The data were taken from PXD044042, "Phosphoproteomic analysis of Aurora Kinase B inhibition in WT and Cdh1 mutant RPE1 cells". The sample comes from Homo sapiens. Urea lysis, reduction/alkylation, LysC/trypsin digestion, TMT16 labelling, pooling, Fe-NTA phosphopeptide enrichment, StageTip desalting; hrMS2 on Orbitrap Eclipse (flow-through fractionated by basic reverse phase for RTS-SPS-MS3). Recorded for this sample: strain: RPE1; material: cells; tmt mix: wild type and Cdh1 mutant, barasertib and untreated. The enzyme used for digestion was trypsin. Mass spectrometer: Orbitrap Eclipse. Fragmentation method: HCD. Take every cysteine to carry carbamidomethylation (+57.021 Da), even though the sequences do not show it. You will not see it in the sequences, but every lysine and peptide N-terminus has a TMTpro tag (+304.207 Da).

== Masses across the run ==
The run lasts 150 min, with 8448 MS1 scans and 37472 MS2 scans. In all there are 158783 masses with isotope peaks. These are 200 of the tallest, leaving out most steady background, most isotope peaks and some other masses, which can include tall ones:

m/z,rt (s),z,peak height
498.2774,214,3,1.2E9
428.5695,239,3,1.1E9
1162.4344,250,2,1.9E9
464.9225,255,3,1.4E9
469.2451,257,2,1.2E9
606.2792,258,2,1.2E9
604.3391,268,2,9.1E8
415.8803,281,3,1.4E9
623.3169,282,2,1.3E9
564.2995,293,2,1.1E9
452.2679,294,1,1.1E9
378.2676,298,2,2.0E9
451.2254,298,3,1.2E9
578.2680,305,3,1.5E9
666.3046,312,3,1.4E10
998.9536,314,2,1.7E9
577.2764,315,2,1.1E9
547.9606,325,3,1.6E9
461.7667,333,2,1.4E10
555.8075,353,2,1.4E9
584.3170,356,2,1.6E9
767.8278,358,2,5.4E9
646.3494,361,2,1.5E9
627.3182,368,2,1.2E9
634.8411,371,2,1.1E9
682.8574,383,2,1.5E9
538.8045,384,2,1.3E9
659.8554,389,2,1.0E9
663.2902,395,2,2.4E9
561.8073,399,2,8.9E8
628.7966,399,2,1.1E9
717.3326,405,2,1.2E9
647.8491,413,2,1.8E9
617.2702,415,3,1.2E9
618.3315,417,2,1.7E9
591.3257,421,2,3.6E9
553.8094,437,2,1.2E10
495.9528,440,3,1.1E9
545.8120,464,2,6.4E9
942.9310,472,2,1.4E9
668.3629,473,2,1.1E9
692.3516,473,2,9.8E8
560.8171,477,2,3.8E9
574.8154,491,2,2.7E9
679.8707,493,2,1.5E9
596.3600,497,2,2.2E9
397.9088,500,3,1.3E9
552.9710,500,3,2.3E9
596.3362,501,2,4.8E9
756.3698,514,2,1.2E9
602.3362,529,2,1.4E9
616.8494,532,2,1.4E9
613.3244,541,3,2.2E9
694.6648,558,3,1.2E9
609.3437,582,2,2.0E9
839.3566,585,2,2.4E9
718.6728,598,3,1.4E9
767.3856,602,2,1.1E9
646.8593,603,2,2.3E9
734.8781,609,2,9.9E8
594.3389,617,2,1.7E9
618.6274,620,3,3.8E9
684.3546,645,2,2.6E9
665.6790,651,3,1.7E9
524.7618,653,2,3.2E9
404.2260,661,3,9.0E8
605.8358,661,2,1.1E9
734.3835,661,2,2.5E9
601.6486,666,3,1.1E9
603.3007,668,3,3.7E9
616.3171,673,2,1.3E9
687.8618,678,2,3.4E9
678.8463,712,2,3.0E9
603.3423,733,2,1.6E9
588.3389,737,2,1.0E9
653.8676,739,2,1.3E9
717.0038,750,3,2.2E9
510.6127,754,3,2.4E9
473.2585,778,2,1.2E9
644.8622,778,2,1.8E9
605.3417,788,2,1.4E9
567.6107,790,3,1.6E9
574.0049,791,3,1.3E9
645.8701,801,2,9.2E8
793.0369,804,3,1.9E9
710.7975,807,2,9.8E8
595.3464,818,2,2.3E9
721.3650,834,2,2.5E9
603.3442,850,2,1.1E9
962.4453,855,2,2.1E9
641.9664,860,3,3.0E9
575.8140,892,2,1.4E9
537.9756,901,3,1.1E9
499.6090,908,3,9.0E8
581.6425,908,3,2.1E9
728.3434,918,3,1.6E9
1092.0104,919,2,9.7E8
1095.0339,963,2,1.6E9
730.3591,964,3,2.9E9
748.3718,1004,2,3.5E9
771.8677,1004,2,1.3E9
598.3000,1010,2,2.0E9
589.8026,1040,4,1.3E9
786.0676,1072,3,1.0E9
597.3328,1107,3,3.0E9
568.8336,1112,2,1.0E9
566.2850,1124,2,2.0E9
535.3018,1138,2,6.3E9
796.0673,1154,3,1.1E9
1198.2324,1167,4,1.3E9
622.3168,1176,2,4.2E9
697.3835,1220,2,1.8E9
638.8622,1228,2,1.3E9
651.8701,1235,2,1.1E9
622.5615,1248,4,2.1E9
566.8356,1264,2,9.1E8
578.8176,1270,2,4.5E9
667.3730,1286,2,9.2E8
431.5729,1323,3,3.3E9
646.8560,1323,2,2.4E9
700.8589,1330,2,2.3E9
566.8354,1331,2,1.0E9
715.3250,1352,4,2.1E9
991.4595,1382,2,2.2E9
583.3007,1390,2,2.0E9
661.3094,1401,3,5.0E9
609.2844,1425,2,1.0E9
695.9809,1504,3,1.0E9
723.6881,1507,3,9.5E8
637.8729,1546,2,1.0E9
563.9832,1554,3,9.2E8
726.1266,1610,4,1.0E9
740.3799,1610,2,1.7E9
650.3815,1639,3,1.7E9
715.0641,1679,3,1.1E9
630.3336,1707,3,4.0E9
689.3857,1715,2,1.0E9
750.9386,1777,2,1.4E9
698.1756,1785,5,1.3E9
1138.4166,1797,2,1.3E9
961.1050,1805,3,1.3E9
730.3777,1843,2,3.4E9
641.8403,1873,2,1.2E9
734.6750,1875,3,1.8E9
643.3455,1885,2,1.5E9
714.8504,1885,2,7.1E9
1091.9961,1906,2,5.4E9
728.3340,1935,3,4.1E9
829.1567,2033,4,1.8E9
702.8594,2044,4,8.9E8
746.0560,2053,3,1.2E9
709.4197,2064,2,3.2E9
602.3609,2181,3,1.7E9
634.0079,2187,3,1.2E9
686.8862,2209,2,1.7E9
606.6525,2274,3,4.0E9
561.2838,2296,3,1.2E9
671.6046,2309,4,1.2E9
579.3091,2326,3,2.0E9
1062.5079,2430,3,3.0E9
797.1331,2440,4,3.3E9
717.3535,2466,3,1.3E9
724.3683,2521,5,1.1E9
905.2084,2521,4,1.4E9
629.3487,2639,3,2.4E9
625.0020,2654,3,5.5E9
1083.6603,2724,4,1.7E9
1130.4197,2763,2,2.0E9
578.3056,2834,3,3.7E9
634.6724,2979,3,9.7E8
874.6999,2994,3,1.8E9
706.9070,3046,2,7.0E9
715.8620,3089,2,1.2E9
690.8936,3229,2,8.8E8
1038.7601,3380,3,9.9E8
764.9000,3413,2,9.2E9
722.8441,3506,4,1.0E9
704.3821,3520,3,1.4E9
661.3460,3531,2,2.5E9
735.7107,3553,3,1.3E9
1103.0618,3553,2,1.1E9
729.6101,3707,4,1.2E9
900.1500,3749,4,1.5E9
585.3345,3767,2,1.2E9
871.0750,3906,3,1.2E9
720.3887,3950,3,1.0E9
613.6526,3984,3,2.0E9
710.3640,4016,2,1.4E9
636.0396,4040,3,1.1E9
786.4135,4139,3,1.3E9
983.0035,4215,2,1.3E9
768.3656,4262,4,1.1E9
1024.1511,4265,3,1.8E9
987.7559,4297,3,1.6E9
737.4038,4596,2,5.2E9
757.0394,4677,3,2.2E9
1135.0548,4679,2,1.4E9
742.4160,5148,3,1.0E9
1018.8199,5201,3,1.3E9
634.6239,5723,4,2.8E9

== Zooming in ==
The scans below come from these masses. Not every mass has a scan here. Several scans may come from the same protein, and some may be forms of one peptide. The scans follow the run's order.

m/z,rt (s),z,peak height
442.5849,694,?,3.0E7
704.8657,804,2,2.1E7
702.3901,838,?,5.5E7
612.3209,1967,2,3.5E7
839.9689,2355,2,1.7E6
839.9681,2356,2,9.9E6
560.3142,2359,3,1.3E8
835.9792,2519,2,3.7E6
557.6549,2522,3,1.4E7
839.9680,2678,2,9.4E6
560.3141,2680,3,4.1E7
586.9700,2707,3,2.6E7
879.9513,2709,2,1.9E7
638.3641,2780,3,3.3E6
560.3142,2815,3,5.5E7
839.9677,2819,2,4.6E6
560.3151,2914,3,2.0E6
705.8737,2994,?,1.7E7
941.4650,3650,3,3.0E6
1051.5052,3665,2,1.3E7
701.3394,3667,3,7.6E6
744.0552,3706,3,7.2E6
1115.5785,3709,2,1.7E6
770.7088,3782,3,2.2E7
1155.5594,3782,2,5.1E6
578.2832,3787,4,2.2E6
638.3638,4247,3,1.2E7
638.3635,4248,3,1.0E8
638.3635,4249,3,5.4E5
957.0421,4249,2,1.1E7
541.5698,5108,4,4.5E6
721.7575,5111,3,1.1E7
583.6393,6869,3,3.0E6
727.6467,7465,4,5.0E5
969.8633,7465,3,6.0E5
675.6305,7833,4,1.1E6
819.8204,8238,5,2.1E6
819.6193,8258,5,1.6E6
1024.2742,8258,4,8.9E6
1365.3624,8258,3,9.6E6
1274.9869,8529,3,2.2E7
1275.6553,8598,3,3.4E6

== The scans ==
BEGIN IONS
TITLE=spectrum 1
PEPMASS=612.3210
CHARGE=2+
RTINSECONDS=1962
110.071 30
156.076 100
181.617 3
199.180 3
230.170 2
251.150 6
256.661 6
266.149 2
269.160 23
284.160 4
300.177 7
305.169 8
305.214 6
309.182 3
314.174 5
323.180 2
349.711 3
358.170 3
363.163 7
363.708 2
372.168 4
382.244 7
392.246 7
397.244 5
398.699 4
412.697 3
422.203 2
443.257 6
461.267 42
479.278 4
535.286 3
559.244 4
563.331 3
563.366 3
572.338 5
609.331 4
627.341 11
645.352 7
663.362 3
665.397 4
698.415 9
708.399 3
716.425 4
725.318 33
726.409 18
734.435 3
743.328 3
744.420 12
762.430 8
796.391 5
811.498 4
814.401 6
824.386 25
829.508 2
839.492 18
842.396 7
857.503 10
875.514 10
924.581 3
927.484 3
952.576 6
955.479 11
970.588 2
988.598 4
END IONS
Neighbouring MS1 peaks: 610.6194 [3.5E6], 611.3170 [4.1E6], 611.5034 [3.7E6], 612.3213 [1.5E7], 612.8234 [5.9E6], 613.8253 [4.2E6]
Interpreted peaks: 156.08 y1; 269.16 y2; 382.24 y3; 665.40 y6; 392.25 b1; 559.24 b2; 743.33 b4; 842.40 b5; 955.48 b6; 251.15 y2-H2O; 461.27 b2-H3PO4; 645.35 b4-H3PO4; 725.32 b4-H2O; 744.42 b5-H3PO4; 824.39 b5-H2O; 857.50 b6-H3PO4; 970.59 b7-H3PO4; 814.40 a5; 927.48 a6; 563.33 precursor-H3PO4^2+; 266.15 int PSV-H2O; 284.16 int PSV; 397.24 int PSVL; 110.07 imm(H); 305.21 whole tag
What it could be:
  SS(+79.97)PSVLIH, 99%

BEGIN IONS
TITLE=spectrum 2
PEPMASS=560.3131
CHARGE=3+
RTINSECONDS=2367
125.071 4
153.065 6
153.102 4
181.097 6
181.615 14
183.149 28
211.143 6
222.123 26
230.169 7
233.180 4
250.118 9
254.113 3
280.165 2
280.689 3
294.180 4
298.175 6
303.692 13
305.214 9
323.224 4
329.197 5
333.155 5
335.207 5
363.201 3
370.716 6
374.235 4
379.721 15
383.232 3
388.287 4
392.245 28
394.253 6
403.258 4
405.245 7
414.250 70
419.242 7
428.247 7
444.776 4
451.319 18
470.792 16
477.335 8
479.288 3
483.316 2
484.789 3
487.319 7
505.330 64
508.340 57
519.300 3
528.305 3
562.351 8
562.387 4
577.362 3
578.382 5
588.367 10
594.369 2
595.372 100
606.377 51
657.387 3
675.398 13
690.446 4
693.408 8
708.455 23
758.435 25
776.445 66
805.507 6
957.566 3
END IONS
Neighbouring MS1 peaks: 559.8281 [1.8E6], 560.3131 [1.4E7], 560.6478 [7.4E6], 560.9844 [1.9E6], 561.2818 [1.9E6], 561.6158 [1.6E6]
Interpreted peaks: 451.32 y1; 508.34 y2; 595.37 y3; 708.46 y4; 805.51 y5; 403.26 y5^2+; 392.25 b1; 505.33 b2; 606.38 b3; 693.41 b4; 577.36 y3-H2O; 690.45 y4-H2O; 394.25 y5-H2O^2+; 444.78 y6-H3PO4^2+; 487.32 b2-H2O; 588.37 b3-H2O; 675.40 b4-H2O; 776.45 b5-H3PO4; 477.34 a2; 578.38 a3; 183.15 int PL-CO; 211.14 int PL; 280.17 int PLS-H2O; 298.18 int PLS; 305.21 whole tag
What it could be:
  SITST(+79.97)PLSGK, 99%

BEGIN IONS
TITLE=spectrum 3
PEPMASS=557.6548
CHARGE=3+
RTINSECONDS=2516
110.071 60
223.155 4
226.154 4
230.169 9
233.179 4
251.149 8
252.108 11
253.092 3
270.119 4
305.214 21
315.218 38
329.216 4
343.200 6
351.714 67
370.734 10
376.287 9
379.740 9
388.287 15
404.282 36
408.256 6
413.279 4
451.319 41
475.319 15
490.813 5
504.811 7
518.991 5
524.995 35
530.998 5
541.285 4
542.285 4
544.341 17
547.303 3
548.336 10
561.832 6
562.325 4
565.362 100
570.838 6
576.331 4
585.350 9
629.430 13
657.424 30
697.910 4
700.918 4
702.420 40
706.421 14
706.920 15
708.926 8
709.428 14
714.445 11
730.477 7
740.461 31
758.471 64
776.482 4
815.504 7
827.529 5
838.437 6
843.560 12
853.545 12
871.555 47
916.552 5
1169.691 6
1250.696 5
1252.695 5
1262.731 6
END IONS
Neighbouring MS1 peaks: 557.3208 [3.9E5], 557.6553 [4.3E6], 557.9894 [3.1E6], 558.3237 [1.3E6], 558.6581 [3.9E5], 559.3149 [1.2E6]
Interpreted peaks: 451.32 y1; 565.36 y2; 702.42 y3; 351.71 y3^2+; 815.50 y4; 408.26 y4^2+; 916.55 y5; 404.28 b1; 475.32 b2; 548.34 y2-NH3; 343.20 y3-NH3^2+; 1169.69 y8-H3PO4; 585.35 y8-H3PO4^2+; 544.34 b3-H3PO4; 657.42 b4-H3PO4; 758.47 b5-H3PO4; 838.44 b5-H2O; 871.56 b6-H3PO4; 504.81 b7-H3PO4^2+; 561.83 b8-H3PO4^2+; 376.29 a1; 525.00 precursor-H3PO4^3+; 223.16 int LH-CO; 251.15 int LH; 252.11 int HN; 110.07 imm(H); 305.21 whole tag
What it could be:
  VAS(+79.97)LTLHNK, 99%

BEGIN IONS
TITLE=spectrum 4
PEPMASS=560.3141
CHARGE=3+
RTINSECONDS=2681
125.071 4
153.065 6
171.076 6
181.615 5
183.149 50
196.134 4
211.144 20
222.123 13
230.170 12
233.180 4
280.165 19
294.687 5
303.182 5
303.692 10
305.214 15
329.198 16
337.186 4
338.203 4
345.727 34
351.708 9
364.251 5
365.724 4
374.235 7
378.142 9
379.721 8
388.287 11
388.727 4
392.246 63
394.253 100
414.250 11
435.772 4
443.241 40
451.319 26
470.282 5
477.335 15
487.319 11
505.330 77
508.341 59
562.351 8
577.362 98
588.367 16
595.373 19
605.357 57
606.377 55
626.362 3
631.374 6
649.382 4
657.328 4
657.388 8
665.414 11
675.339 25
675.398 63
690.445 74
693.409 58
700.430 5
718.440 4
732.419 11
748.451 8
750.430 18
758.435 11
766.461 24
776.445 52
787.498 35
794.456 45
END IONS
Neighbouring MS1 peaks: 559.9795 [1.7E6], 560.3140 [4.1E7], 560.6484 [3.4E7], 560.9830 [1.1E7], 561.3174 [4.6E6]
Same precursor as scan 2, but 5 min later. A modification may sit on another residue here, which would move the fragments between the two sites. Shared peaks include that scan's b1, b2, b3, b4, y1 and y2.
Interpreted peaks: 451.32 y1; 508.34 y2; 675.34 y3; 443.24 y5^2+; 392.25 b1; 505.33 b2; 606.38 b3; 693.41 b4; 794.46 b5; 577.36 y3-H3PO4; 657.33 y3-H2O; 690.45 y4-H3PO4; 345.73 y4-H3PO4^2+; 787.50 y5-H3PO4; 394.25 y5-H3PO4^2+; 487.32 b2-H2O; 588.37 b3-H2O; 675.40 b4-H2O; 776.45 b5-H2O; 364.25 a1; 477.34 a2; 665.41 a4; 766.46 a5; 183.15 int PL-CO; 211.14 int PL; 378.14 int PLS(+79.97); 305.21 whole tag
What it could be:
  SITSTPLS(+79.97)GK, 99%

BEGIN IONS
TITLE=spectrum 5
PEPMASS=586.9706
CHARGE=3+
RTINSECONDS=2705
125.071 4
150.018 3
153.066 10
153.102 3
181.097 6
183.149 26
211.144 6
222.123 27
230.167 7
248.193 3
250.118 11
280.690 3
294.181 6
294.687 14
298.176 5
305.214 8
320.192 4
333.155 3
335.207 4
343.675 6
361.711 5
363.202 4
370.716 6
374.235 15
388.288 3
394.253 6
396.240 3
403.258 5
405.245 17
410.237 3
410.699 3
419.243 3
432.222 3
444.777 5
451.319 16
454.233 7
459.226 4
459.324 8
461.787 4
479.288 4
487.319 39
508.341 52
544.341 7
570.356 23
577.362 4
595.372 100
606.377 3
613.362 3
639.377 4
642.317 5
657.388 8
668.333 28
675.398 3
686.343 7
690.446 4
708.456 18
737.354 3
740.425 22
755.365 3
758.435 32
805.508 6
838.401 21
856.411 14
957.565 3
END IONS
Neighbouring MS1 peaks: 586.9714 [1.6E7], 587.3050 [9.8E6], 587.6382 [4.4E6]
Against scan 4, the neutral mass is about 79.97 Da heavier. Shared peaks include that scan's y1 and y2. Moved by the same mass: scan 4's b3 to 686.34.
Interpreted peaks: 451.32 y1; 508.34 y2; 595.37 y3; 708.46 y4; 805.51 y5; 403.26 y5^2+; 686.34 b3; 577.36 y3-H2O; 690.45 y4-H2O; 394.25 y5-H2O^2+; 444.78 y6-H3PO4^2+; 487.32 b2-H3PO4; 668.33 b3-H2O; 675.40 b4-H3PO4; 755.37 b4-H2O; 856.41 b5-H3PO4; 183.15 int PL-CO; 211.14 int PL; 298.18 int PLS; 305.21 whole tag
What it could be:
  S(+79.97)ITST(+79.97)PLSGK, 98%

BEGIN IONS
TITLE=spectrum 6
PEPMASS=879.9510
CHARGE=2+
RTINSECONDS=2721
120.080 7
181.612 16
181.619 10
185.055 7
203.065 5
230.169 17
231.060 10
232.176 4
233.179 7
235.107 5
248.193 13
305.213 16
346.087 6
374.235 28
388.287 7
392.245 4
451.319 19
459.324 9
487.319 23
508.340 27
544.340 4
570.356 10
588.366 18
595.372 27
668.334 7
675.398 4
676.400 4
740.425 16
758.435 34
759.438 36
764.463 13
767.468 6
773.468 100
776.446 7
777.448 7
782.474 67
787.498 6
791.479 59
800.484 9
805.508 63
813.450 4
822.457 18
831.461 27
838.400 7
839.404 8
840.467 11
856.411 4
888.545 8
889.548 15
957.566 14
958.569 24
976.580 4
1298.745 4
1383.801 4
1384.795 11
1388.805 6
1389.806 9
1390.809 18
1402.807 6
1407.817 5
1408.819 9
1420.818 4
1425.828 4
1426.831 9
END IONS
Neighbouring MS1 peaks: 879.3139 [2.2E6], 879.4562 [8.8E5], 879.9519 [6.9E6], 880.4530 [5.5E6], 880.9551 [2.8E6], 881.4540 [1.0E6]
The same neutral mass as scan 5, at another charge and at about the same time. Recurring here: scan 5's y1, y2, y3 and y5.
Interpreted peaks: 451.32 y1; 508.34 y2; 595.37 y3; 805.51 y5; 787.50 y5-H2O; 888.55 y6-H3PO4; 487.32 b2-H3PO4; 588.37 b3-H3PO4; 668.33 b3-H2O; 675.40 b4-H3PO4; 856.41 b5-H3PO4; 305.21 whole tag
What it could be:
  S(+79.97)ITST(+79.97)PLSGK, 75%
  SIT(+79.97)ST(+79.97)PLSGK, 15%
  SITS(+79.97)T(+79.97)PLSGK, 5%

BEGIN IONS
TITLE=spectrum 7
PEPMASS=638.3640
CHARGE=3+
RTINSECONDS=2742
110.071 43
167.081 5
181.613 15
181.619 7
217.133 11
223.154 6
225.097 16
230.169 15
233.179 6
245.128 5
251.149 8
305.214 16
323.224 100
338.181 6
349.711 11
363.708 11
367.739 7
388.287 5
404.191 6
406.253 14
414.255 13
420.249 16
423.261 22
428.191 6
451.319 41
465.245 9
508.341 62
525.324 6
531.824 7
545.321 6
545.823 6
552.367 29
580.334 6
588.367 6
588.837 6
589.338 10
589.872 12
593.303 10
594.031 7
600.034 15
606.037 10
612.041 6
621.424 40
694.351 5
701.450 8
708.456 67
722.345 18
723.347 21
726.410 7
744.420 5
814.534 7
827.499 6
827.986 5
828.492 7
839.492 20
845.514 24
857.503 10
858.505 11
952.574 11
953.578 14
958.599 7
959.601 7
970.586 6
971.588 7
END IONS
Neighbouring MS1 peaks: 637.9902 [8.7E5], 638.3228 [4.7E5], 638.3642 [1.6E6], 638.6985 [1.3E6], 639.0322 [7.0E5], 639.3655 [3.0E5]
Interpreted peaks: 451.32 y1; 508.34 y2; 621.42 y3; 708.46 y4; 845.51 y5; 423.26 y5^2+; 958.60 y6; 827.50 y5-H2O; 828.49 y5-NH3; 414.26 y5-H2O^2+; 744.42 b5-H3PO4; 857.50 b6-H3PO4; 970.59 b7-H3PO4; 338.18 int IHS; 110.07 imm(H); 305.21 whole tag; 858.51 b6-H3PO4 isotope; 959.60 y6 isotope
What it could be:
  SS(+79.97)PSVLIHSLGK, 70%
  SSPS(+79.97)VLIHSLGK, 15%
  S(+79.97)SPSVLIHSLGK, 10%

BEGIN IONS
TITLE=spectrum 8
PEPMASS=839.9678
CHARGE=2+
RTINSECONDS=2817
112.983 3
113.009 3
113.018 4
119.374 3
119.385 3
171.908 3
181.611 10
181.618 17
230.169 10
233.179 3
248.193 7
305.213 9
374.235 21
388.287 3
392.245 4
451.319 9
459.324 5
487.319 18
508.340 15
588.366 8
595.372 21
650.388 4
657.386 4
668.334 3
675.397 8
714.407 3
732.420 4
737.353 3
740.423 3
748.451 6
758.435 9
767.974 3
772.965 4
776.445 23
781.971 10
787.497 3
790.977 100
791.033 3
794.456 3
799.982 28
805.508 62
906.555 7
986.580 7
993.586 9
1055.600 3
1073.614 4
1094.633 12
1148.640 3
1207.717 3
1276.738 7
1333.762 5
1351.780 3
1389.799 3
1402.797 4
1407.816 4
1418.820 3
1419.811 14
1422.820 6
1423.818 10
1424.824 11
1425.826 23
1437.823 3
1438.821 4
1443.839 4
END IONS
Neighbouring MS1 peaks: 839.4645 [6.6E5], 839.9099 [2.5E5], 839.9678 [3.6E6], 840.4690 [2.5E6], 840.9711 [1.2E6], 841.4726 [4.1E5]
Same neutral mass as scan 2, at another charge, but 7 min later. A modification may sit on another residue here, which would move the fragments between the two sites. Recurring here: scan 2's y1, y2, y3 and y5.
Interpreted peaks: 451.32 y1; 508.34 y2; 595.37 y3; 805.51 y5; 906.56 y6; 993.59 y7; 1094.63 y8; 1207.72 y9; 787.50 y5-H2O; 487.32 b2-H3PO4; 588.37 b3-H3PO4; 668.33 b3-H2O; 675.40 b4-H3PO4; 776.45 b5-H3PO4; 986.58 b7-H3PO4; 1073.61 b8-H3PO4; 790.98 precursor-H3PO4^2+; 305.21 whole tag
What it could be:
  S(+79.97)ITSTPLSGK, 99%

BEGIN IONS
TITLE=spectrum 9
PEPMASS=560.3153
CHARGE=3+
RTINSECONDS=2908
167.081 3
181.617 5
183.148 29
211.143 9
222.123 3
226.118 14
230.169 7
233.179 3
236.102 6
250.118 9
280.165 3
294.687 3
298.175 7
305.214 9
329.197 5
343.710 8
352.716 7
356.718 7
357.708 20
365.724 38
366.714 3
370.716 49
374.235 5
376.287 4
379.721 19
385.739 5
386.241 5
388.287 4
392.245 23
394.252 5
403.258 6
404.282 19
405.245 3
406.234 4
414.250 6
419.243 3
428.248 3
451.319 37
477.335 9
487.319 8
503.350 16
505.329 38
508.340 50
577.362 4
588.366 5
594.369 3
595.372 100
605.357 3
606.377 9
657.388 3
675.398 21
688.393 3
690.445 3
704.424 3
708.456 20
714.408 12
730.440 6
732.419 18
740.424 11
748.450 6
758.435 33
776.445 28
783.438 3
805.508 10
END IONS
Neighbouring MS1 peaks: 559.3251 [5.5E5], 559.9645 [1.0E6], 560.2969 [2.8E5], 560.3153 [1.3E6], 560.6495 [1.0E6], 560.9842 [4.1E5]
Same neutral mass as scan 8, in a different charge state, but 2 min later. A modification may sit on another residue here, which would move the fragments between the two sites. Shared peaks include scan 8's y1, y2, y3 and y5.
Interpreted peaks: 451.32 y1; 508.34 y2; 595.37 y3; 708.46 y4; 805.51 y5; 403.26 y5^2+; 392.25 b1; 505.33 b2; 606.38 b3; 577.36 y3-H2O; 690.45 y4-H2O; 394.25 y5-H2O^2+; 487.32 b2-H2O; 588.37 b3-H2O; 675.40 b4-H3PO4; 776.45 b5-H3PO4; 477.34 a2; 183.15 int PL-CO; 211.14 int PL; 280.17 int PLS-H2O; 298.18 int PLS; 305.21 whole tag
What it could be:
  SITS(+79.97)TPLSGK, 50%
  SITST(+79.97)PLSGK, 45%

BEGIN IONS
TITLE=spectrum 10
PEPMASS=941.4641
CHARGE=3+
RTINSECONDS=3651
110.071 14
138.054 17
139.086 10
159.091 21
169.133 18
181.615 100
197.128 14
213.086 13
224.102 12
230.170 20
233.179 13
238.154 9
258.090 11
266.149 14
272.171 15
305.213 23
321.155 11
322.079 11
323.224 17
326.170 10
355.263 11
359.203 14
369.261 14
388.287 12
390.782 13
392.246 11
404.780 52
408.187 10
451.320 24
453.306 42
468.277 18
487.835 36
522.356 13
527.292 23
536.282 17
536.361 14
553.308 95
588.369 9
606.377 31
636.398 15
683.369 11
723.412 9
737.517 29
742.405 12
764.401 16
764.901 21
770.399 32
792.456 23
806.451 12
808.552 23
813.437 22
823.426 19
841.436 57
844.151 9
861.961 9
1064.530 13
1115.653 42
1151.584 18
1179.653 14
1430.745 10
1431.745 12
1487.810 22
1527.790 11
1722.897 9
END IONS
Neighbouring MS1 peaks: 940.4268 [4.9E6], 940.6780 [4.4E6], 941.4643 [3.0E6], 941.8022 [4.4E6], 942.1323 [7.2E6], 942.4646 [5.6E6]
Interpreted peaks: none made
What it could be: none found

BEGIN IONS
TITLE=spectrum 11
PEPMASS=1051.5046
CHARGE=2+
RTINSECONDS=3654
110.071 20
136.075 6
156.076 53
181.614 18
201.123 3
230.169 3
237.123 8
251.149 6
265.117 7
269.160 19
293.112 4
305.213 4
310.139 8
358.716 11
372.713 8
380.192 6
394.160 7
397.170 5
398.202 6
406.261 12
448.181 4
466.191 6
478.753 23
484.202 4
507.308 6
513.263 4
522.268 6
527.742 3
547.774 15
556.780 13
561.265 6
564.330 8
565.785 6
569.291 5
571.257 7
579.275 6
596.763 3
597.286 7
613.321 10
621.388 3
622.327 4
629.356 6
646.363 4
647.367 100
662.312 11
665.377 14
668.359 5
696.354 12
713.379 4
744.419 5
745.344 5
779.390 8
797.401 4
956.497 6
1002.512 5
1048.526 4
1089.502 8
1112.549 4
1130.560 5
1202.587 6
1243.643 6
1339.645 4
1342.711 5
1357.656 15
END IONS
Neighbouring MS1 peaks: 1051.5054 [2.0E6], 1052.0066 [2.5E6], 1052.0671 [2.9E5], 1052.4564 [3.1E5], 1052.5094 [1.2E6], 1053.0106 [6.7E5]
Interpreted peaks: 156.08 y1; 269.16 y2; 398.20 y3; 561.27 y4; 662.31 y5; 1048.53 y9; 1357.66 y12; 406.26 b1; 507.31 b2; 564.33 b3; 745.34 b4; 251.15 y2-H2O; 380.19 y3-H2O; 1339.65 y12-H2O; 647.37 b4-H3PO4; 744.42 b5-H3PO4; 956.50 b7-H3PO4; 1130.56 b9-H3PO4; 1243.64 b10-H3PO4; 1342.71 b11-H3PO4; 1002.51 precursor-H3PO4^2+; 201.12 int SL; 237.12 int TY-CO; 265.12 int TY; 293.11 int YE; 310.14 int PPD; 394.16 int TYE; 397.17 int PPDS; 484.20 int PPDSS; 597.29 int PPDSSL; 110.07 imm(H); 136.08 imm(Y); 305.21 whole tag
What it could be:
  TTGT(+79.97)PPDSSLVTYELH, 99%

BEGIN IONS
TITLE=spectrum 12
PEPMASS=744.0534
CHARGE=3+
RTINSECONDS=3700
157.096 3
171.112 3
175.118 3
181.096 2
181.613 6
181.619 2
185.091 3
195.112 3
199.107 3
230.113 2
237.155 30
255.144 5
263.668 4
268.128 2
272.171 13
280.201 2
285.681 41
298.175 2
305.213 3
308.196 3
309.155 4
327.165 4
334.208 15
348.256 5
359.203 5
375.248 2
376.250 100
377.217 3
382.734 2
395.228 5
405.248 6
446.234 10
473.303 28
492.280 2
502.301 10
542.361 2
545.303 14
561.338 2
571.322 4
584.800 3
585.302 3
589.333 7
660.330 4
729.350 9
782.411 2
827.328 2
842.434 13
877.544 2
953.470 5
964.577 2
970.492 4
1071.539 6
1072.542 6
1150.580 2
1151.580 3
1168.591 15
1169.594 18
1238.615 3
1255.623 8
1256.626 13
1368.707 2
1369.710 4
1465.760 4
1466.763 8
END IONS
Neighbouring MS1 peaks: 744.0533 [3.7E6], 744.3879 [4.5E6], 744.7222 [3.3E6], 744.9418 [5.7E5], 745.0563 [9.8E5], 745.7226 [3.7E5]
Interpreted peaks: 175.12 y1; 272.17 y2; 359.20 y3; 446.23 y4; 545.30 y5; 660.33 y6; 827.33 y7; 376.25 b1; 473.30 b2; 877.54 b6; 964.58 b7; 255.14 y2-NH3; 729.35 y7-H3PO4; 842.43 y8-H3PO4; 970.49 y9-H3PO4; 1071.54 y10-H3PO4; 1168.59 y11-H3PO4; 584.80 y11-H3PO4^2+; 1255.62 y12-H3PO4; 1368.71 y13-H3PO4; 1465.76 y14-H3PO4; 348.26 a1; 542.36 a3; 157.10 int SP-CO; 171.11 int PT-CO; 181.10 int PT-H2O; 185.09 int SP; 195.11 int PP; 199.11 int PT; 230.11 int TQ; 298.18 int PIS; 308.20 int PPI; 309.16 int PTQ-H2O; 327.17 int PTQ; 395.23 int PPIS; 405.25 int PPPI; 492.28 int PPPIS; 502.30 int PPPPI; 589.33 int PPPPIS; 305.21 whole tag; 585.30 y11-H3PO4^2+ isotope; 1072.54 y10-H3PO4 isotope; 1169.59 y11-H3PO4 isotope
What it could be:
  APPPPISPTQLS(+79.97)DVSSPR, 99%

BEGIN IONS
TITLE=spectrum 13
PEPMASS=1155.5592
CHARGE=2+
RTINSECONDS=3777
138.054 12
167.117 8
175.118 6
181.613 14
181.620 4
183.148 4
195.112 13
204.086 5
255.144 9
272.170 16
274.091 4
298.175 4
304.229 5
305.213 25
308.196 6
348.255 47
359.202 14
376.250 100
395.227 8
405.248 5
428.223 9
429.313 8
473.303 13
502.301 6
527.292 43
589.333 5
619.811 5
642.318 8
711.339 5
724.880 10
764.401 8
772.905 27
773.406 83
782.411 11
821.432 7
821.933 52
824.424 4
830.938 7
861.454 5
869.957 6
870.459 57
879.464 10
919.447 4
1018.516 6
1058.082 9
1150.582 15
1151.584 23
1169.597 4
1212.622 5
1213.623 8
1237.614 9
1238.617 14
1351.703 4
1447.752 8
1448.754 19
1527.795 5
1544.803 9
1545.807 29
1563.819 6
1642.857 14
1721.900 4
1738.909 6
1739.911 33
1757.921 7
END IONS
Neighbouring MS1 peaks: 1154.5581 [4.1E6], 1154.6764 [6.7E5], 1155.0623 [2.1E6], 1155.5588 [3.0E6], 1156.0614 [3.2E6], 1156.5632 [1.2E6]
Against scan 12, this peptide measures about 79.97 Da heavier. Recurring here: that scan's b1, b2, y1, y2 and y3.
Interpreted peaks: 175.12 y1; 272.17 y2; 359.20 y3; 376.25 b1; 473.30 b2; 255.14 y2-NH3; 428.22 y4-H3PO4; 527.29 y5-H3PO4; 642.32 y6-H3PO4; 348.26 a1; 308.20 int PPI; 405.25 int PPPI; 502.30 int PPPPI; 305.21 whole tag
What it could be:
  APPPPIS(+79.97)PTQLSDVS(+79.97)SPR, 70%
  APPPPISPTQLS(+79.97)DVS(+79.97)SPR, 10%
  APPPPISPT(+79.97)QLSDVS(+79.97)SPR, 5%
  none of these, 15%

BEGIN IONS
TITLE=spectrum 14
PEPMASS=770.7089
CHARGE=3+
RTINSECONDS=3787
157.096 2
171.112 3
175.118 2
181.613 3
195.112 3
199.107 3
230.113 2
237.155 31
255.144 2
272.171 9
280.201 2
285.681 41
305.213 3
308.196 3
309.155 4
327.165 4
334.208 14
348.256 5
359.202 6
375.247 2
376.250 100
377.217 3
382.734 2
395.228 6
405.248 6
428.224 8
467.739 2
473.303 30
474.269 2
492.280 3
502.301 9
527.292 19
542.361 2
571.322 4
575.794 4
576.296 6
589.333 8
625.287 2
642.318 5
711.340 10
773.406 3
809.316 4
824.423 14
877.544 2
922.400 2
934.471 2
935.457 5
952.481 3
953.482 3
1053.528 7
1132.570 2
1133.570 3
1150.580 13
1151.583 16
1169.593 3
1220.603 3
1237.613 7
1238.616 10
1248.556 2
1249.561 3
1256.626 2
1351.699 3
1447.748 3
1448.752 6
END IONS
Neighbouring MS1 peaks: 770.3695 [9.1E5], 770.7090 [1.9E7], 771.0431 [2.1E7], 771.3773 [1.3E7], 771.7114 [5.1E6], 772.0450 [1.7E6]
Against scan 12, the neutral mass is about 79.97 Da heavier. Shared peaks include scan 12's b1, b2, b6, y1, y2 and y3.
Interpreted peaks: 175.12 y1; 272.17 y2; 359.20 y3; 376.25 b1; 473.30 b2; 877.54 b6; 255.14 y2-NH3; 428.22 y4-H3PO4; 527.29 y5-H3PO4; 642.32 y6-H3PO4; 809.32 y7-H3PO4; 922.40 y8-H3PO4; 1248.56 y11-H3PO4; 348.26 a1; 542.36 a3; 308.20 int PPI; 309.16 int PTQ-H2O; 327.17 int PTQ; 395.23 int PPIS; 405.25 int PPPI; 492.28 int PPPIS; 502.30 int PPPPI; 589.33 int PPPPIS; 305.21 whole tag; 1249.56 y11-H3PO4 isotope
What it could be:
  APPPPISPTQLS(+79.97)DVS(+79.97)SPR, 85%
  APPPPISPTQLS(+79.97)DVSS(+79.97)PR, 5%

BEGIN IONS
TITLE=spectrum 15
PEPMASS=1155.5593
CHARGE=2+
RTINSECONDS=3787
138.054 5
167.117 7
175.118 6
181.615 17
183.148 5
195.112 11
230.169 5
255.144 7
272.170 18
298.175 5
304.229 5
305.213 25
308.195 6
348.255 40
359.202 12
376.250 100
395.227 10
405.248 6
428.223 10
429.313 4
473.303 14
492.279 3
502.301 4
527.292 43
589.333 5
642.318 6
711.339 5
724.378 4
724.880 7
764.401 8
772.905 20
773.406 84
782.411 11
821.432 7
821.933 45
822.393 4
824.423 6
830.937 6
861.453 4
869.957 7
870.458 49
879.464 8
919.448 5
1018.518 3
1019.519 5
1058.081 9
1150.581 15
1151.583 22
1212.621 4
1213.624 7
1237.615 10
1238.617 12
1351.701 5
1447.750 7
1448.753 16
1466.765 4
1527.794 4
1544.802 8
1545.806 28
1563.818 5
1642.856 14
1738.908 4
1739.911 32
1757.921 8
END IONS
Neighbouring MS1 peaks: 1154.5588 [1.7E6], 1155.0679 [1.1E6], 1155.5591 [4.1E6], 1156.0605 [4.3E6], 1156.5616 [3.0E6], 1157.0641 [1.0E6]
The same neutral mass as scan 14, in a different charge state and at about the same time. A modification may sit on another residue here, which would move the fragments between the two sites. Recurring here: that scan's b1, b2, y1, y2 and y3.
Interpreted peaks: 175.12 y1; 272.17 y2; 359.20 y3; 376.25 b1; 473.30 b2; 255.14 y2-NH3; 428.22 y4-H3PO4; 527.29 y5-H3PO4; 642.32 y6-H3PO4; 1466.77 b11-NH3; 348.26 a1; 308.20 int PPI; 405.25 int PPPI; 502.30 int PPPPI; 305.21 whole tag
What it could be:
  APPPPIS(+79.97)PTQLSDVS(+79.97)SPR, 75%
  none of these, 25%

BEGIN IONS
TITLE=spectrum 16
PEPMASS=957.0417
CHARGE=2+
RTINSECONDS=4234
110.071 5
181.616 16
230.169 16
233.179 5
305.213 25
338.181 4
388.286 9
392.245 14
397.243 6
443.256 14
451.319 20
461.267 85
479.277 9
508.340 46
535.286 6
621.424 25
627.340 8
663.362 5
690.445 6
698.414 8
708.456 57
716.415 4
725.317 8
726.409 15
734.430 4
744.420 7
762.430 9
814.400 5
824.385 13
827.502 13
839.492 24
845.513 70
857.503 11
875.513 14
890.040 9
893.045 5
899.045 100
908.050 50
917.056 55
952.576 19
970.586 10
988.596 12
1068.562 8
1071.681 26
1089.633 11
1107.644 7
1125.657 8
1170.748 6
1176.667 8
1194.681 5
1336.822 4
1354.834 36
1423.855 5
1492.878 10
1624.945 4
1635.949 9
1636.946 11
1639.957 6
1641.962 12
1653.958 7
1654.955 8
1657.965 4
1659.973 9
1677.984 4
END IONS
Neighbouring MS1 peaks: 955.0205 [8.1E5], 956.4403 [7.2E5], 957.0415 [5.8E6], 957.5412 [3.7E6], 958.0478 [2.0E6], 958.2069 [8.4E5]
Compared with scan 1, this peptide measures about 689.44 Da heavier. Shared peaks include that scan's b1. Shifted by that mass: that scan's y1 to 845.51 (y5 here), y3 to 1071.68 (y7 here), y6 to 1354.83 (y10 here).
Interpreted peaks: 451.32 y1; 508.34 y2; 621.42 y3; 708.46 y4; 845.51 y5; 1071.68 y7; 1170.75 y8; 1354.83 y10; 392.25 b1; 1068.56 b7; 690.45 y4-H2O; 827.50 y5-H2O; 1336.82 y10-H2O; 1423.86 y11-H3PO4; 461.27 b2-H3PO4; 725.32 b4-H2O; 744.42 b5-H3PO4; 824.39 b5-H2O; 857.50 b6-H3PO4; 970.59 b7-H3PO4; 1107.64 b8-H3PO4; 1194.68 b9-H3PO4; 908.05 precursor-H3PO4^2+; 338.18 int IHS; 397.24 int PSVL; 110.07 imm(H); 305.21 whole tag
What it could be:
  SS(+79.97)PSVLIHSLGK, 99%

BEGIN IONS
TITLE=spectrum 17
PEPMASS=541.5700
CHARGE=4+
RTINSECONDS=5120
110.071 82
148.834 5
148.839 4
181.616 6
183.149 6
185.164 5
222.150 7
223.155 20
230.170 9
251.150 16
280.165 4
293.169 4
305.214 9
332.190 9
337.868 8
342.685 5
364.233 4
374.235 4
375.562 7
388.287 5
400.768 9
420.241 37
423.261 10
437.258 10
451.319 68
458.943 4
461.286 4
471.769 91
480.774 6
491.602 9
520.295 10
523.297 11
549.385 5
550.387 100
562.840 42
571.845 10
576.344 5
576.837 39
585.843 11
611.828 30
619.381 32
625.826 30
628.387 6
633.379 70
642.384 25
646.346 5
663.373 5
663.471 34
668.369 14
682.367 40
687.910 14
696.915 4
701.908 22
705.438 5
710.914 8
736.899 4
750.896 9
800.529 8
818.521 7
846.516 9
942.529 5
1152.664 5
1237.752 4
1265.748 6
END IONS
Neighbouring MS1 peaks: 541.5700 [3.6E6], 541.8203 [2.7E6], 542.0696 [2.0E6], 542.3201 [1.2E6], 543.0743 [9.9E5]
Interpreted peaks: 451.32 y1; 550.39 y2; 663.47 y3; 800.53 y4; 400.77 y4^2+; 420.24 b1; 663.37 b3; 332.19 b3^2+; 437.26 b5^2+; 625.83 b8^2+; 682.37 b9^2+; 750.90 b10^2+; 646.35 b3-NH3; 942.53 b6-H3PO4; 471.77 b6-H3PO4^2+; 520.30 b7-H3PO4^2+; 1152.66 b8-H3PO4; 576.84 b8-H3PO4^2+; 1265.75 b9-H3PO4; 633.38 b9-H3PO4^2+; 701.91 b10-H3PO4^2+; 223.16 int LH-CO; 251.15 int LH; 364.23 int ILH; 461.29 int PILH; 110.07 imm(H); 305.21 whole tag
What it could be:
  DSRPLS(+79.97)PILHIVK, 99%

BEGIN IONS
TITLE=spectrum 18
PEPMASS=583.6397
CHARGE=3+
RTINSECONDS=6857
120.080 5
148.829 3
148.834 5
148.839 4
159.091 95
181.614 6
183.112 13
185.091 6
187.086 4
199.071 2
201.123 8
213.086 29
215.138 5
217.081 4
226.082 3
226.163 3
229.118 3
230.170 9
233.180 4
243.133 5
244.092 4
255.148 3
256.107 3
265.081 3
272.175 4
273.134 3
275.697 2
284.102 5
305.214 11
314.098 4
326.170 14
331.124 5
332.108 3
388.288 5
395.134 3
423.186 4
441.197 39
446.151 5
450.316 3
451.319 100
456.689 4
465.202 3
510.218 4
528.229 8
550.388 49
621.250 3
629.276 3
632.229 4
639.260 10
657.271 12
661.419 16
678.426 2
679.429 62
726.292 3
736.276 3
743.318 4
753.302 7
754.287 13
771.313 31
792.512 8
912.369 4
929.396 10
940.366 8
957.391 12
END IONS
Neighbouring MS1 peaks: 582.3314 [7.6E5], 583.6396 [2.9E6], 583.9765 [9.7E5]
Interpreted peaks: none made
What it could be: unidentified

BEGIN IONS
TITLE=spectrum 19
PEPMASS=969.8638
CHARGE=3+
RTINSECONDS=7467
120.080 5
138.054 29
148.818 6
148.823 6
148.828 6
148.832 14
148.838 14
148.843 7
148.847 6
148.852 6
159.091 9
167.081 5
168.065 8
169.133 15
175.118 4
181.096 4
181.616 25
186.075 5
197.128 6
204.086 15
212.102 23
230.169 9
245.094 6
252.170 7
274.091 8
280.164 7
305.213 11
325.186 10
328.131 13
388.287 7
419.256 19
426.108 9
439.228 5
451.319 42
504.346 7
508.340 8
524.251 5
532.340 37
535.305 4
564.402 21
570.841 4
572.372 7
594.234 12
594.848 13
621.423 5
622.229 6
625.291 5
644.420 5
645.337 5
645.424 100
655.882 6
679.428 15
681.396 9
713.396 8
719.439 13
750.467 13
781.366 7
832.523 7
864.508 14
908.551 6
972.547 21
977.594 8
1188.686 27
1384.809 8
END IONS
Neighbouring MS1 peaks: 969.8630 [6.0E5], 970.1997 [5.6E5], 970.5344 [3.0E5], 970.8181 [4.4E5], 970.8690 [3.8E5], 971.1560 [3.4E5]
Interpreted peaks: 451.32 y1; 564.40 y2; 679.43 y3; 750.47 y4; 864.51 y5; 977.59 y6; 1188.69 y8; 594.85 y8^2+; 1384.81 y10; 419.26 b1; 532.34 b2; 645.42 b3; 972.55 b6-H3PO4; 504.35 a2; 169.13 int PV-CO; 197.13 int PV; 212.10 int PN; 245.09 int PM(+15.99); 325.19 int PNL; 426.11 int PM(+15.99)T(+79.97); 439.23 int PNLN; 622.23 int PM(+15.99)T(+79.97)PV; 625.29 int PNLNAD; 159.09 imm(W); 305.21 whole tag
What it could be:
  NILPM(+15.99)T(+79.97)PVWAPVPNLNADLK, 99%

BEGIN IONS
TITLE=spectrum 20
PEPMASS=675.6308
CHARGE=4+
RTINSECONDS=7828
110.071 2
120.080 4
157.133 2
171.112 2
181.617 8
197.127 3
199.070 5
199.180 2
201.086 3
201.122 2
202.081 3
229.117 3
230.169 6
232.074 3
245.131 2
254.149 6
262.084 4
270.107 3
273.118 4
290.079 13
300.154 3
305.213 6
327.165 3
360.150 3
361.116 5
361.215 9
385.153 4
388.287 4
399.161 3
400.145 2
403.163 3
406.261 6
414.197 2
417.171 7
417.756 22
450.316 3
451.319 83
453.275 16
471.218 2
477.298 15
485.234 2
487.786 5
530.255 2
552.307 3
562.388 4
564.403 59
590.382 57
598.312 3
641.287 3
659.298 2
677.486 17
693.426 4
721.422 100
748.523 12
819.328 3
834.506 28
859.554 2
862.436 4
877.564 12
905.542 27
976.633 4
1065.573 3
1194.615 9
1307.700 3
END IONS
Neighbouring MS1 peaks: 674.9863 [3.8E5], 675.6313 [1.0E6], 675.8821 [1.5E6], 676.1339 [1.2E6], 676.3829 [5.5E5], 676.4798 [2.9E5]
Interpreted peaks: 451.32 y1; 564.40 y2; 677.49 y3; 748.52 y4; 877.56 y5; 976.63 y6; 406.26 b1; 477.30 b2; 590.38 b3; 721.42 b4; 834.51 b5; 905.54 b6; 1065.57 b7; 1194.62 b8; 1307.70 b9; 859.55 y5-H2O; 562.39 a3; 693.43 a4; 171.11 int IG; 201.09 int EA; 201.12 int VE-CO; 202.08 int SN; 229.12 int VE; 232.07 int AC; 245.13 int LM; 262.08 int CE-CO; 273.12 int SNA; 290.08 int CE; 300.15 int EIG; 360.15 int SSNA; 361.12 int ACE; 385.15 int CEI-H2O; 403.16 int CEI; 414.20 int NAVE; 305.21 whole tag
What it could be:
  TALMLACEIGSSNAVEALIK, 99%

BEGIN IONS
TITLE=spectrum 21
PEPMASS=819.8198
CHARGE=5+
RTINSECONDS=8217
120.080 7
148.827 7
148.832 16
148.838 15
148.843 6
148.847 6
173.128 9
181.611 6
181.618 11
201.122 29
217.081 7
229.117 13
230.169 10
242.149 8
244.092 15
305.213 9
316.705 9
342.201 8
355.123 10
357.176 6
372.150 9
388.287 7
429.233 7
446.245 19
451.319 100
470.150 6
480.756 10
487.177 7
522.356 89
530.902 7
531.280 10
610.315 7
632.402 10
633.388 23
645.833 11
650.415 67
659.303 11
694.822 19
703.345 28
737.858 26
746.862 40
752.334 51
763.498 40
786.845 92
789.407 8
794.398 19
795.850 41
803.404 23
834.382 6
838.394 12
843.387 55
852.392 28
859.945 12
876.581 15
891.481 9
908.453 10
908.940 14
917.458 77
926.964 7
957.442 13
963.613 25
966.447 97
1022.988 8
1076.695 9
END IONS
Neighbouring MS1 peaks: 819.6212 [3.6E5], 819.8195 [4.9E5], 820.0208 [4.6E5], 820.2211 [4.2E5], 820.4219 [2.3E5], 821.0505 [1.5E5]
Interpreted peaks: 451.32 y1; 522.36 y2; 650.42 y3; 763.50 y4; 876.58 y5; 963.61 y6; 1076.70 y7; 891.48 b5; 446.25 b5^2+; 659.30 b9^2+; 694.82 b10^2+; 752.33 b11^2+; 795.85 b12^2+; 852.39 b13^2+; 908.94 b14^2+; 966.45 b15^2+; 1022.99 b16^2+; 632.40 y3-H2O; 633.39 y3-NH3; 480.76 b6-H3PO4^2+; 531.28 b7-H3PO4^2+; 610.32 b9-H3PO4^2+; 645.83 b10-H3PO4^2+; 703.35 b11-H3PO4^2+; 746.86 b12-H3PO4^2+; 786.85 b12-H2O^2+; 803.40 b13-H3PO4^2+; 843.39 b13-H2O^2+; 859.95 b14-H3PO4^2+; 917.46 b15-H3PO4^2+; 957.44 b15-H2O^2+; 173.13 int LS-CO; 201.12 int LS; 217.08 int SE; 229.12 int LD; 242.15 int LQ; 244.09 int DQ; 342.20 int LLD; 357.18 int QDL; 372.15 int DQQ; 429.23 int DSLL; 487.18 int DQQD; 305.21 whole tag
What it could be:
  DRLSDS(+79.97)TTGADSLLDISSEADQQDLLSLLQAK with an M+1 precursor, 85%
  DRLSDST(+79.97)TGADSLLDISSEADQQDLLSLLQAK with an M+1 precursor, 10%

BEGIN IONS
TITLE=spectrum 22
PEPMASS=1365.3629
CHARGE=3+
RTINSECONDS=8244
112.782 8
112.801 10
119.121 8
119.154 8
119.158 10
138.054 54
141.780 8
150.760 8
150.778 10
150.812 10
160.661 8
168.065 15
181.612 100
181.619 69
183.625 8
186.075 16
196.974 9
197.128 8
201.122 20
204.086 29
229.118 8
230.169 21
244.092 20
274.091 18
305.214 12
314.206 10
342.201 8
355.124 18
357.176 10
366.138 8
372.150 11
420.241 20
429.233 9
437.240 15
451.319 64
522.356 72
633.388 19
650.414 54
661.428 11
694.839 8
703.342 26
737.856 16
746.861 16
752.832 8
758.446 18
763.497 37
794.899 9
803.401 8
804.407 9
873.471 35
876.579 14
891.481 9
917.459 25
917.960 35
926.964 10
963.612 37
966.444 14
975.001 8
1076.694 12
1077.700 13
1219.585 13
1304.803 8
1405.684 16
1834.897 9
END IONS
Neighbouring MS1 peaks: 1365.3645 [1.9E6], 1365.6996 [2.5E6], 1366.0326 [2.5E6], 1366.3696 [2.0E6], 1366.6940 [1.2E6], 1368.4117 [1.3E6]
Interpreted peaks: 451.32 y1; 522.36 y2; 650.41 y3; 763.50 y4; 876.58 y5; 963.61 y6; 1076.69 y7; 1304.80 y9; 420.24 b1; 966.44 b15^2+; 633.39 y3-NH3; 758.45 b4-H3PO4; 873.47 b5-H3PO4; 437.24 b5-H3PO4^2+; 1405.68 b11-H3PO4; 703.34 b11-H3PO4^2+; 746.86 b12-H3PO4^2+; 803.40 b13-H3PO4^2+; 917.46 b15-H3PO4^2+; 661.43 a3; 201.12 int SL; 229.12 int LD; 244.09 int DQ; 314.21 int SLL; 342.20 int LLD; 357.18 int QDL; 372.15 int DQQ; 429.23 int DSLL; 305.21 whole tag; 917.96 b15-H3PO4^2+ isotope; 1077.70 y7 isotope
What it could be:
  DRLS(+79.97)DSTTGADSLLDISSEADQQDLLSLLQAK, 35%
  DRLSDS(+79.97)TTGADSLLDISSEADQQDLLSLLQAK, 20%
  DRLSDSTT(+79.97)GADSLLDISSEADQQDLLSLLQAK, 15%
  DRLSDST(+79.97)TGADSLLDISSEADQQDLLSLLQAK, 15%

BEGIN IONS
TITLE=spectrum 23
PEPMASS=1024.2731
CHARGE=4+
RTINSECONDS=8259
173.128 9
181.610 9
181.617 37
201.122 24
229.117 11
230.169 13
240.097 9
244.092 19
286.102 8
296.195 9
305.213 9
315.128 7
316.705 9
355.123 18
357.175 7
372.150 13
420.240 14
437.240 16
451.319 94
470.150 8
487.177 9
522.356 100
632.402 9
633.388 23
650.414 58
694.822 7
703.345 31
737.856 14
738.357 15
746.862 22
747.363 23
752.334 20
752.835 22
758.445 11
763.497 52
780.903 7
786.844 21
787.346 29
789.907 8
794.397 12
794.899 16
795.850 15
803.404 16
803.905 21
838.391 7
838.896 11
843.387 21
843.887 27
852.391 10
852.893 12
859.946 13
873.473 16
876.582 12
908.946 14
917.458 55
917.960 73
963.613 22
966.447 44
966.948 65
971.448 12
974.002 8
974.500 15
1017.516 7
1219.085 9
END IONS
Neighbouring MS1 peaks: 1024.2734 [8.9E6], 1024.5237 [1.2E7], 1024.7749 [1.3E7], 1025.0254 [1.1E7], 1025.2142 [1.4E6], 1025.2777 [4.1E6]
Interpreted peaks: 451.32 y1; 522.36 y2; 650.41 y3; 763.50 y4; 876.58 y5; 963.61 y6; 420.24 b1; 971.45 b5; 694.82 b10^2+; 752.33 b11^2+; 795.85 b12^2+; 852.39 b13^2+; 966.45 b15^2+; 632.40 y3-H2O; 633.39 y3-NH3; 758.45 b4-H3PO4; 873.47 b5-H3PO4; 437.24 b5-H3PO4^2+; 703.35 b11-H3PO4^2+; 746.86 b12-H3PO4^2+; 786.84 b12-H2O^2+; 803.40 b13-H3PO4^2+; 843.39 b13-H2O^2+; 859.95 b14-H3PO4^2+; 917.46 b15-H3PO4^2+; 974.00 b16-H3PO4^2+; 1017.52 b17-H3PO4^2+; 173.13 int SL-CO; 201.12 int SL; 229.12 int LD; 244.09 int DQ; 315.13 int ADQ; 357.18 int QDL; 372.15 int DQQ; 487.18 int DQQD; 305.21 whole tag; 747.36 b12-H3PO4^2+ isotope; 752.84 b11^2+ isotope; 787.35 b12-H2O^2+ isotope; 803.91 b13-H3PO4^2+ isotope; 843.89 b13-H2O^2+ isotope; 852.89 b13^2+ isotope; 917.96 b15-H3PO4^2+ isotope; 966.95 b15^2+ isotope; 974.50 b16-H3PO4^2+ isotope
What it could be:
  DRLS(+79.97)DSTTGADSLLDISSEADQQDLLSLLQAK, 95%

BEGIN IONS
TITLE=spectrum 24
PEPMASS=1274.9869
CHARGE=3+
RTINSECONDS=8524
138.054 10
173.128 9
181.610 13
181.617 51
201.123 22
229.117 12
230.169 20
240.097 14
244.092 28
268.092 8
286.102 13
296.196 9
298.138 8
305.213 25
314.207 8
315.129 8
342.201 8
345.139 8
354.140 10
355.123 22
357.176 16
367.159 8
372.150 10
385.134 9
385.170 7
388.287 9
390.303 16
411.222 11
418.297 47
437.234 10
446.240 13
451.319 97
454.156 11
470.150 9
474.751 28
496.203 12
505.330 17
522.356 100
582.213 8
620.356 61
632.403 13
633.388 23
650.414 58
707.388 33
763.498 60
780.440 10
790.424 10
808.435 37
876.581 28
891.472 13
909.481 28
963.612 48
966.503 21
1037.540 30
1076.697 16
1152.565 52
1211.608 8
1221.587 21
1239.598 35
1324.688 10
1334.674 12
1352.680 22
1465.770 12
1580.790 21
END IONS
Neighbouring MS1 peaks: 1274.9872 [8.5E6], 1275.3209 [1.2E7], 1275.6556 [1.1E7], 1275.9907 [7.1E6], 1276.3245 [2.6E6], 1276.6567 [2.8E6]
Relative to scan 23, the neutral mass is about 271.12 Da lighter. Recurring here: that scan's y1, y2, y3, y4, y5 and y6.
Interpreted peaks: 451.32 y1; 522.36 y2; 650.41 y3; 763.50 y4; 876.58 y5; 963.61 y6; 1076.70 y7; 418.30 b1; 505.33 b2; 620.36 b3; 707.39 b4; 808.44 b5; 909.48 b6; 966.50 b7; 1037.54 b8; 1152.57 b9; 1239.60 b10; 1352.68 b11; 1465.77 b12; 1580.79 b13; 632.40 y3-H2O; 633.39 y3-NH3; 790.42 b5-H2O; 891.47 b6-H2O; 1221.59 b10-H2O; 1334.67 b11-H2O; 390.30 a1; 780.44 a5; 1211.61 a10; 1324.69 a11; 173.13 int SL-CO; 201.12 int SL; 229.12 int LD; 244.09 int DQ; 296.20 int SLL-H2O; 314.21 int SLL; 315.13 int ADQ; 342.20 int LLD; 345.14 int TGAD; 357.18 int QDL; 372.15 int DQQ; 305.21 whole tag
What it could be:
  LSDSTTGADSLLDIS(+79.97)SEADQQDLLSLLQAK, 50%
  LSDSTTGADSLLDISS(+79.97)EADQQDLLSLLQAK, 50%

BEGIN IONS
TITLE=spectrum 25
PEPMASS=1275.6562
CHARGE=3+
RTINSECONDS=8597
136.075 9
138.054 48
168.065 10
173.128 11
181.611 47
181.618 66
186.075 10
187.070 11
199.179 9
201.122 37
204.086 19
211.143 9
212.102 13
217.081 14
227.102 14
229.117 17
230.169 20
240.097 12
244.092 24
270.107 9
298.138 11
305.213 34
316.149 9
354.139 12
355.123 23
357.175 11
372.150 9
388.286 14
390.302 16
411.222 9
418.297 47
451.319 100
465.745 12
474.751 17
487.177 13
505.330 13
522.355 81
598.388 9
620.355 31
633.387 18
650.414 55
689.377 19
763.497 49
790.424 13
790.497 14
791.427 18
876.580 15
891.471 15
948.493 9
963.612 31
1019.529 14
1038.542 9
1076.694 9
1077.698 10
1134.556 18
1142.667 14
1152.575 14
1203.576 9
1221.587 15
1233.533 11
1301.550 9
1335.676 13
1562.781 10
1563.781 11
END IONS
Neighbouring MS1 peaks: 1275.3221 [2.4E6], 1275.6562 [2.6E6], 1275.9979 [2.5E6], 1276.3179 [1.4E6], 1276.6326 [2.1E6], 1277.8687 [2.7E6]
Interpreted peaks: 451.32 y1; 522.36 y2; 650.41 y3; 763.50 y4; 876.58 y5; 963.61 y6; 1076.69 y7; 418.30 b1; 505.33 b2; 620.36 b3; 633.39 y3-NH3; 689.38 b4-H3PO4; 790.42 b5-H3PO4; 891.47 b6-H3PO4; 948.49 b7-H3PO4; 1019.53 b8-H3PO4; 1134.56 b9-H3PO4; 1221.59 b10-H3PO4; 1301.55 b10-H2O; 1562.78 b13-H3PO4; 390.30 a1; 173.13 int SL-CO; 187.07 int AD; 201.12 int SL; 217.08 int SE; 229.12 int LD; 244.09 int DQ; 298.14 int DSL-H2O; 316.15 int DSL; 357.18 int QDL; 372.15 int DQQ; 487.18 int DQQD; 305.21 whole tag; 791.43 b5-H3PO4 isotope; 1077.70 y7 isotope; 1563.78 b13-H3PO4 isotope
What it could be:
  LSDS(+79.97)TTGADSLLDISSEADQQDLLSLLQAK with an M+2 precursor, 65%
  LSDST(+79.97)TGADSLLDISSEADQQDLLSLLQAK with an M+2 precursor, 20%
  LSDSTT(+79.97)GADSLLDISSEADQQDLLSLLQAK with an M+2 precursor, 15%

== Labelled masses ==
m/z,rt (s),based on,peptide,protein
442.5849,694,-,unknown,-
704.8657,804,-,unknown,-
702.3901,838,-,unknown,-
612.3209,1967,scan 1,SS(+79.97)PSVLIH,RAI14
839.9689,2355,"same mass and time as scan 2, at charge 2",SITST(+79.97)PLSGK,RAI14
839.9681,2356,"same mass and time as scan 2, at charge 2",SITST(+79.97)PLSGK,RAI14
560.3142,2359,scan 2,SITST(+79.97)PLSGK,RAI14
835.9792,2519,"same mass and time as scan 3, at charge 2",VAS(+79.97)LTLHNK,RAI14
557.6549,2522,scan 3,VAS(+79.97)LTLHNK,RAI14
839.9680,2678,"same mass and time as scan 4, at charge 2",SITSTPLS(+79.97)GK,RAI14
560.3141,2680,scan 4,SITSTPLS(+79.97)GK,RAI14
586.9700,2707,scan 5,S(+79.97)ITST(+79.97)PLSGK,RAI14
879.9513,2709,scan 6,S(+79.97)ITST(+79.97)PLSGK (site uncertain),RAI14
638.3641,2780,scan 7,SS(+79.97)PSVLIHSLGK (site uncertain),RAI14
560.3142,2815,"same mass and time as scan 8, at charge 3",S(+79.97)ITSTPLSGK,RAI14
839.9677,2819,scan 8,S(+79.97)ITSTPLSGK,RAI14
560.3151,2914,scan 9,SITS(+79.97)TPLSGK (site uncertain),RAI14
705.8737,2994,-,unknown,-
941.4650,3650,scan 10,unknown,-
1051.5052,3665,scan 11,TTGT(+79.97)PPDSSLVTYELH,DCTN2
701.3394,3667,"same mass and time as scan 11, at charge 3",TTGT(+79.97)PPDSSLVTYELH,DCTN2
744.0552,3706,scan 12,APPPPISPTQLS(+79.97)DVSSPR,RAI14
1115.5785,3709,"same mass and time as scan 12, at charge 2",APPPPISPTQLS(+79.97)DVSSPR,RAI14
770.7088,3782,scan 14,APPPPISPTQLS(+79.97)DVS(+79.97)SPR (site uncertain),RAI14
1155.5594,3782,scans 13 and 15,APPPPIS(+79.97)PTQLSDVS(+79.97)SPR (uncertain),"RAI14, if the peptide is right"
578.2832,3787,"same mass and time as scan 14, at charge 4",APPPPISPTQLS(+79.97)DVS(+79.97)SPR (site uncertain),RAI14
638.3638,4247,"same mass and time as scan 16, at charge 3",SS(+79.97)PSVLIHSLGK,RAI14
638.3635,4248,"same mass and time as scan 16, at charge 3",SS(+79.97)PSVLIHSLGK,RAI14
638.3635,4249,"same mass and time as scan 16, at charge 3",SS(+79.97)PSVLIHSLGK,RAI14
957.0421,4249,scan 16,SS(+79.97)PSVLIHSLGK,RAI14
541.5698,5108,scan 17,DSRPLS(+79.97)PILHIVK,SEC24B
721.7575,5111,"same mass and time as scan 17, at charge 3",DSRPLS(+79.97)PILHIVK,SEC24B
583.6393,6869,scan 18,unknown,-
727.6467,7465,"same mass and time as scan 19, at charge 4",NILPM(+15.99)T(+79.97)PVWAPVPNLNADLK,SEC24B
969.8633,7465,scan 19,NILPM(+15.99)T(+79.97)PVWAPVPNLNADLK,SEC24B
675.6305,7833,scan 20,TALMLACEIGSSNAVEALIK,RAI14
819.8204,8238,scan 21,DRLSDS(+79.97)TTGADSLLDISSEADQQDLLSLLQAK with an M+1 precursor (site uncertain),RAI14
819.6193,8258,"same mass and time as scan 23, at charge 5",DRLS(+79.97)DSTTGADSLLDISSEADQQDLLSLLQAK,RAI14
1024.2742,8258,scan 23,DRLS(+79.97)DSTTGADSLLDISSEADQQDLLSLLQAK,RAI14
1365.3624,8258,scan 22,DRLS(+79.97)DSTTGADSLLDISSEADQQDLLSLLQAK (site uncertain),RAI14
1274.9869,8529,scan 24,LSDSTTGADSLLDIS(+79.97)SEADQQDLLSLLQAK (site uncertain),RAI14
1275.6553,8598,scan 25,LSDS(+79.97)TTGADSLLDISSEADQQDLLSLLQAK with an M+2 precursor (site uncertain),RAI14

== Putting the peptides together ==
- Scans 1, 2, 3, 4, 5, 6, 7, 8, 9, 12, 13, 14, 16, 20, 21, 22, 23, 24 and 25: 8 peptides of Ankycorbin (RAI14, Q9P0K7). These scans cover residues 187-206, 275-302, 324-364 and 411-422 of its 980 residues. Scan 15 may belong here too.
- Scans 17 and 19: 2 peptides of Protein transport protein Sec24B (SEC24B, O95487). These scans cover residues 532-551 and 1219-1231 of its 1268 residues.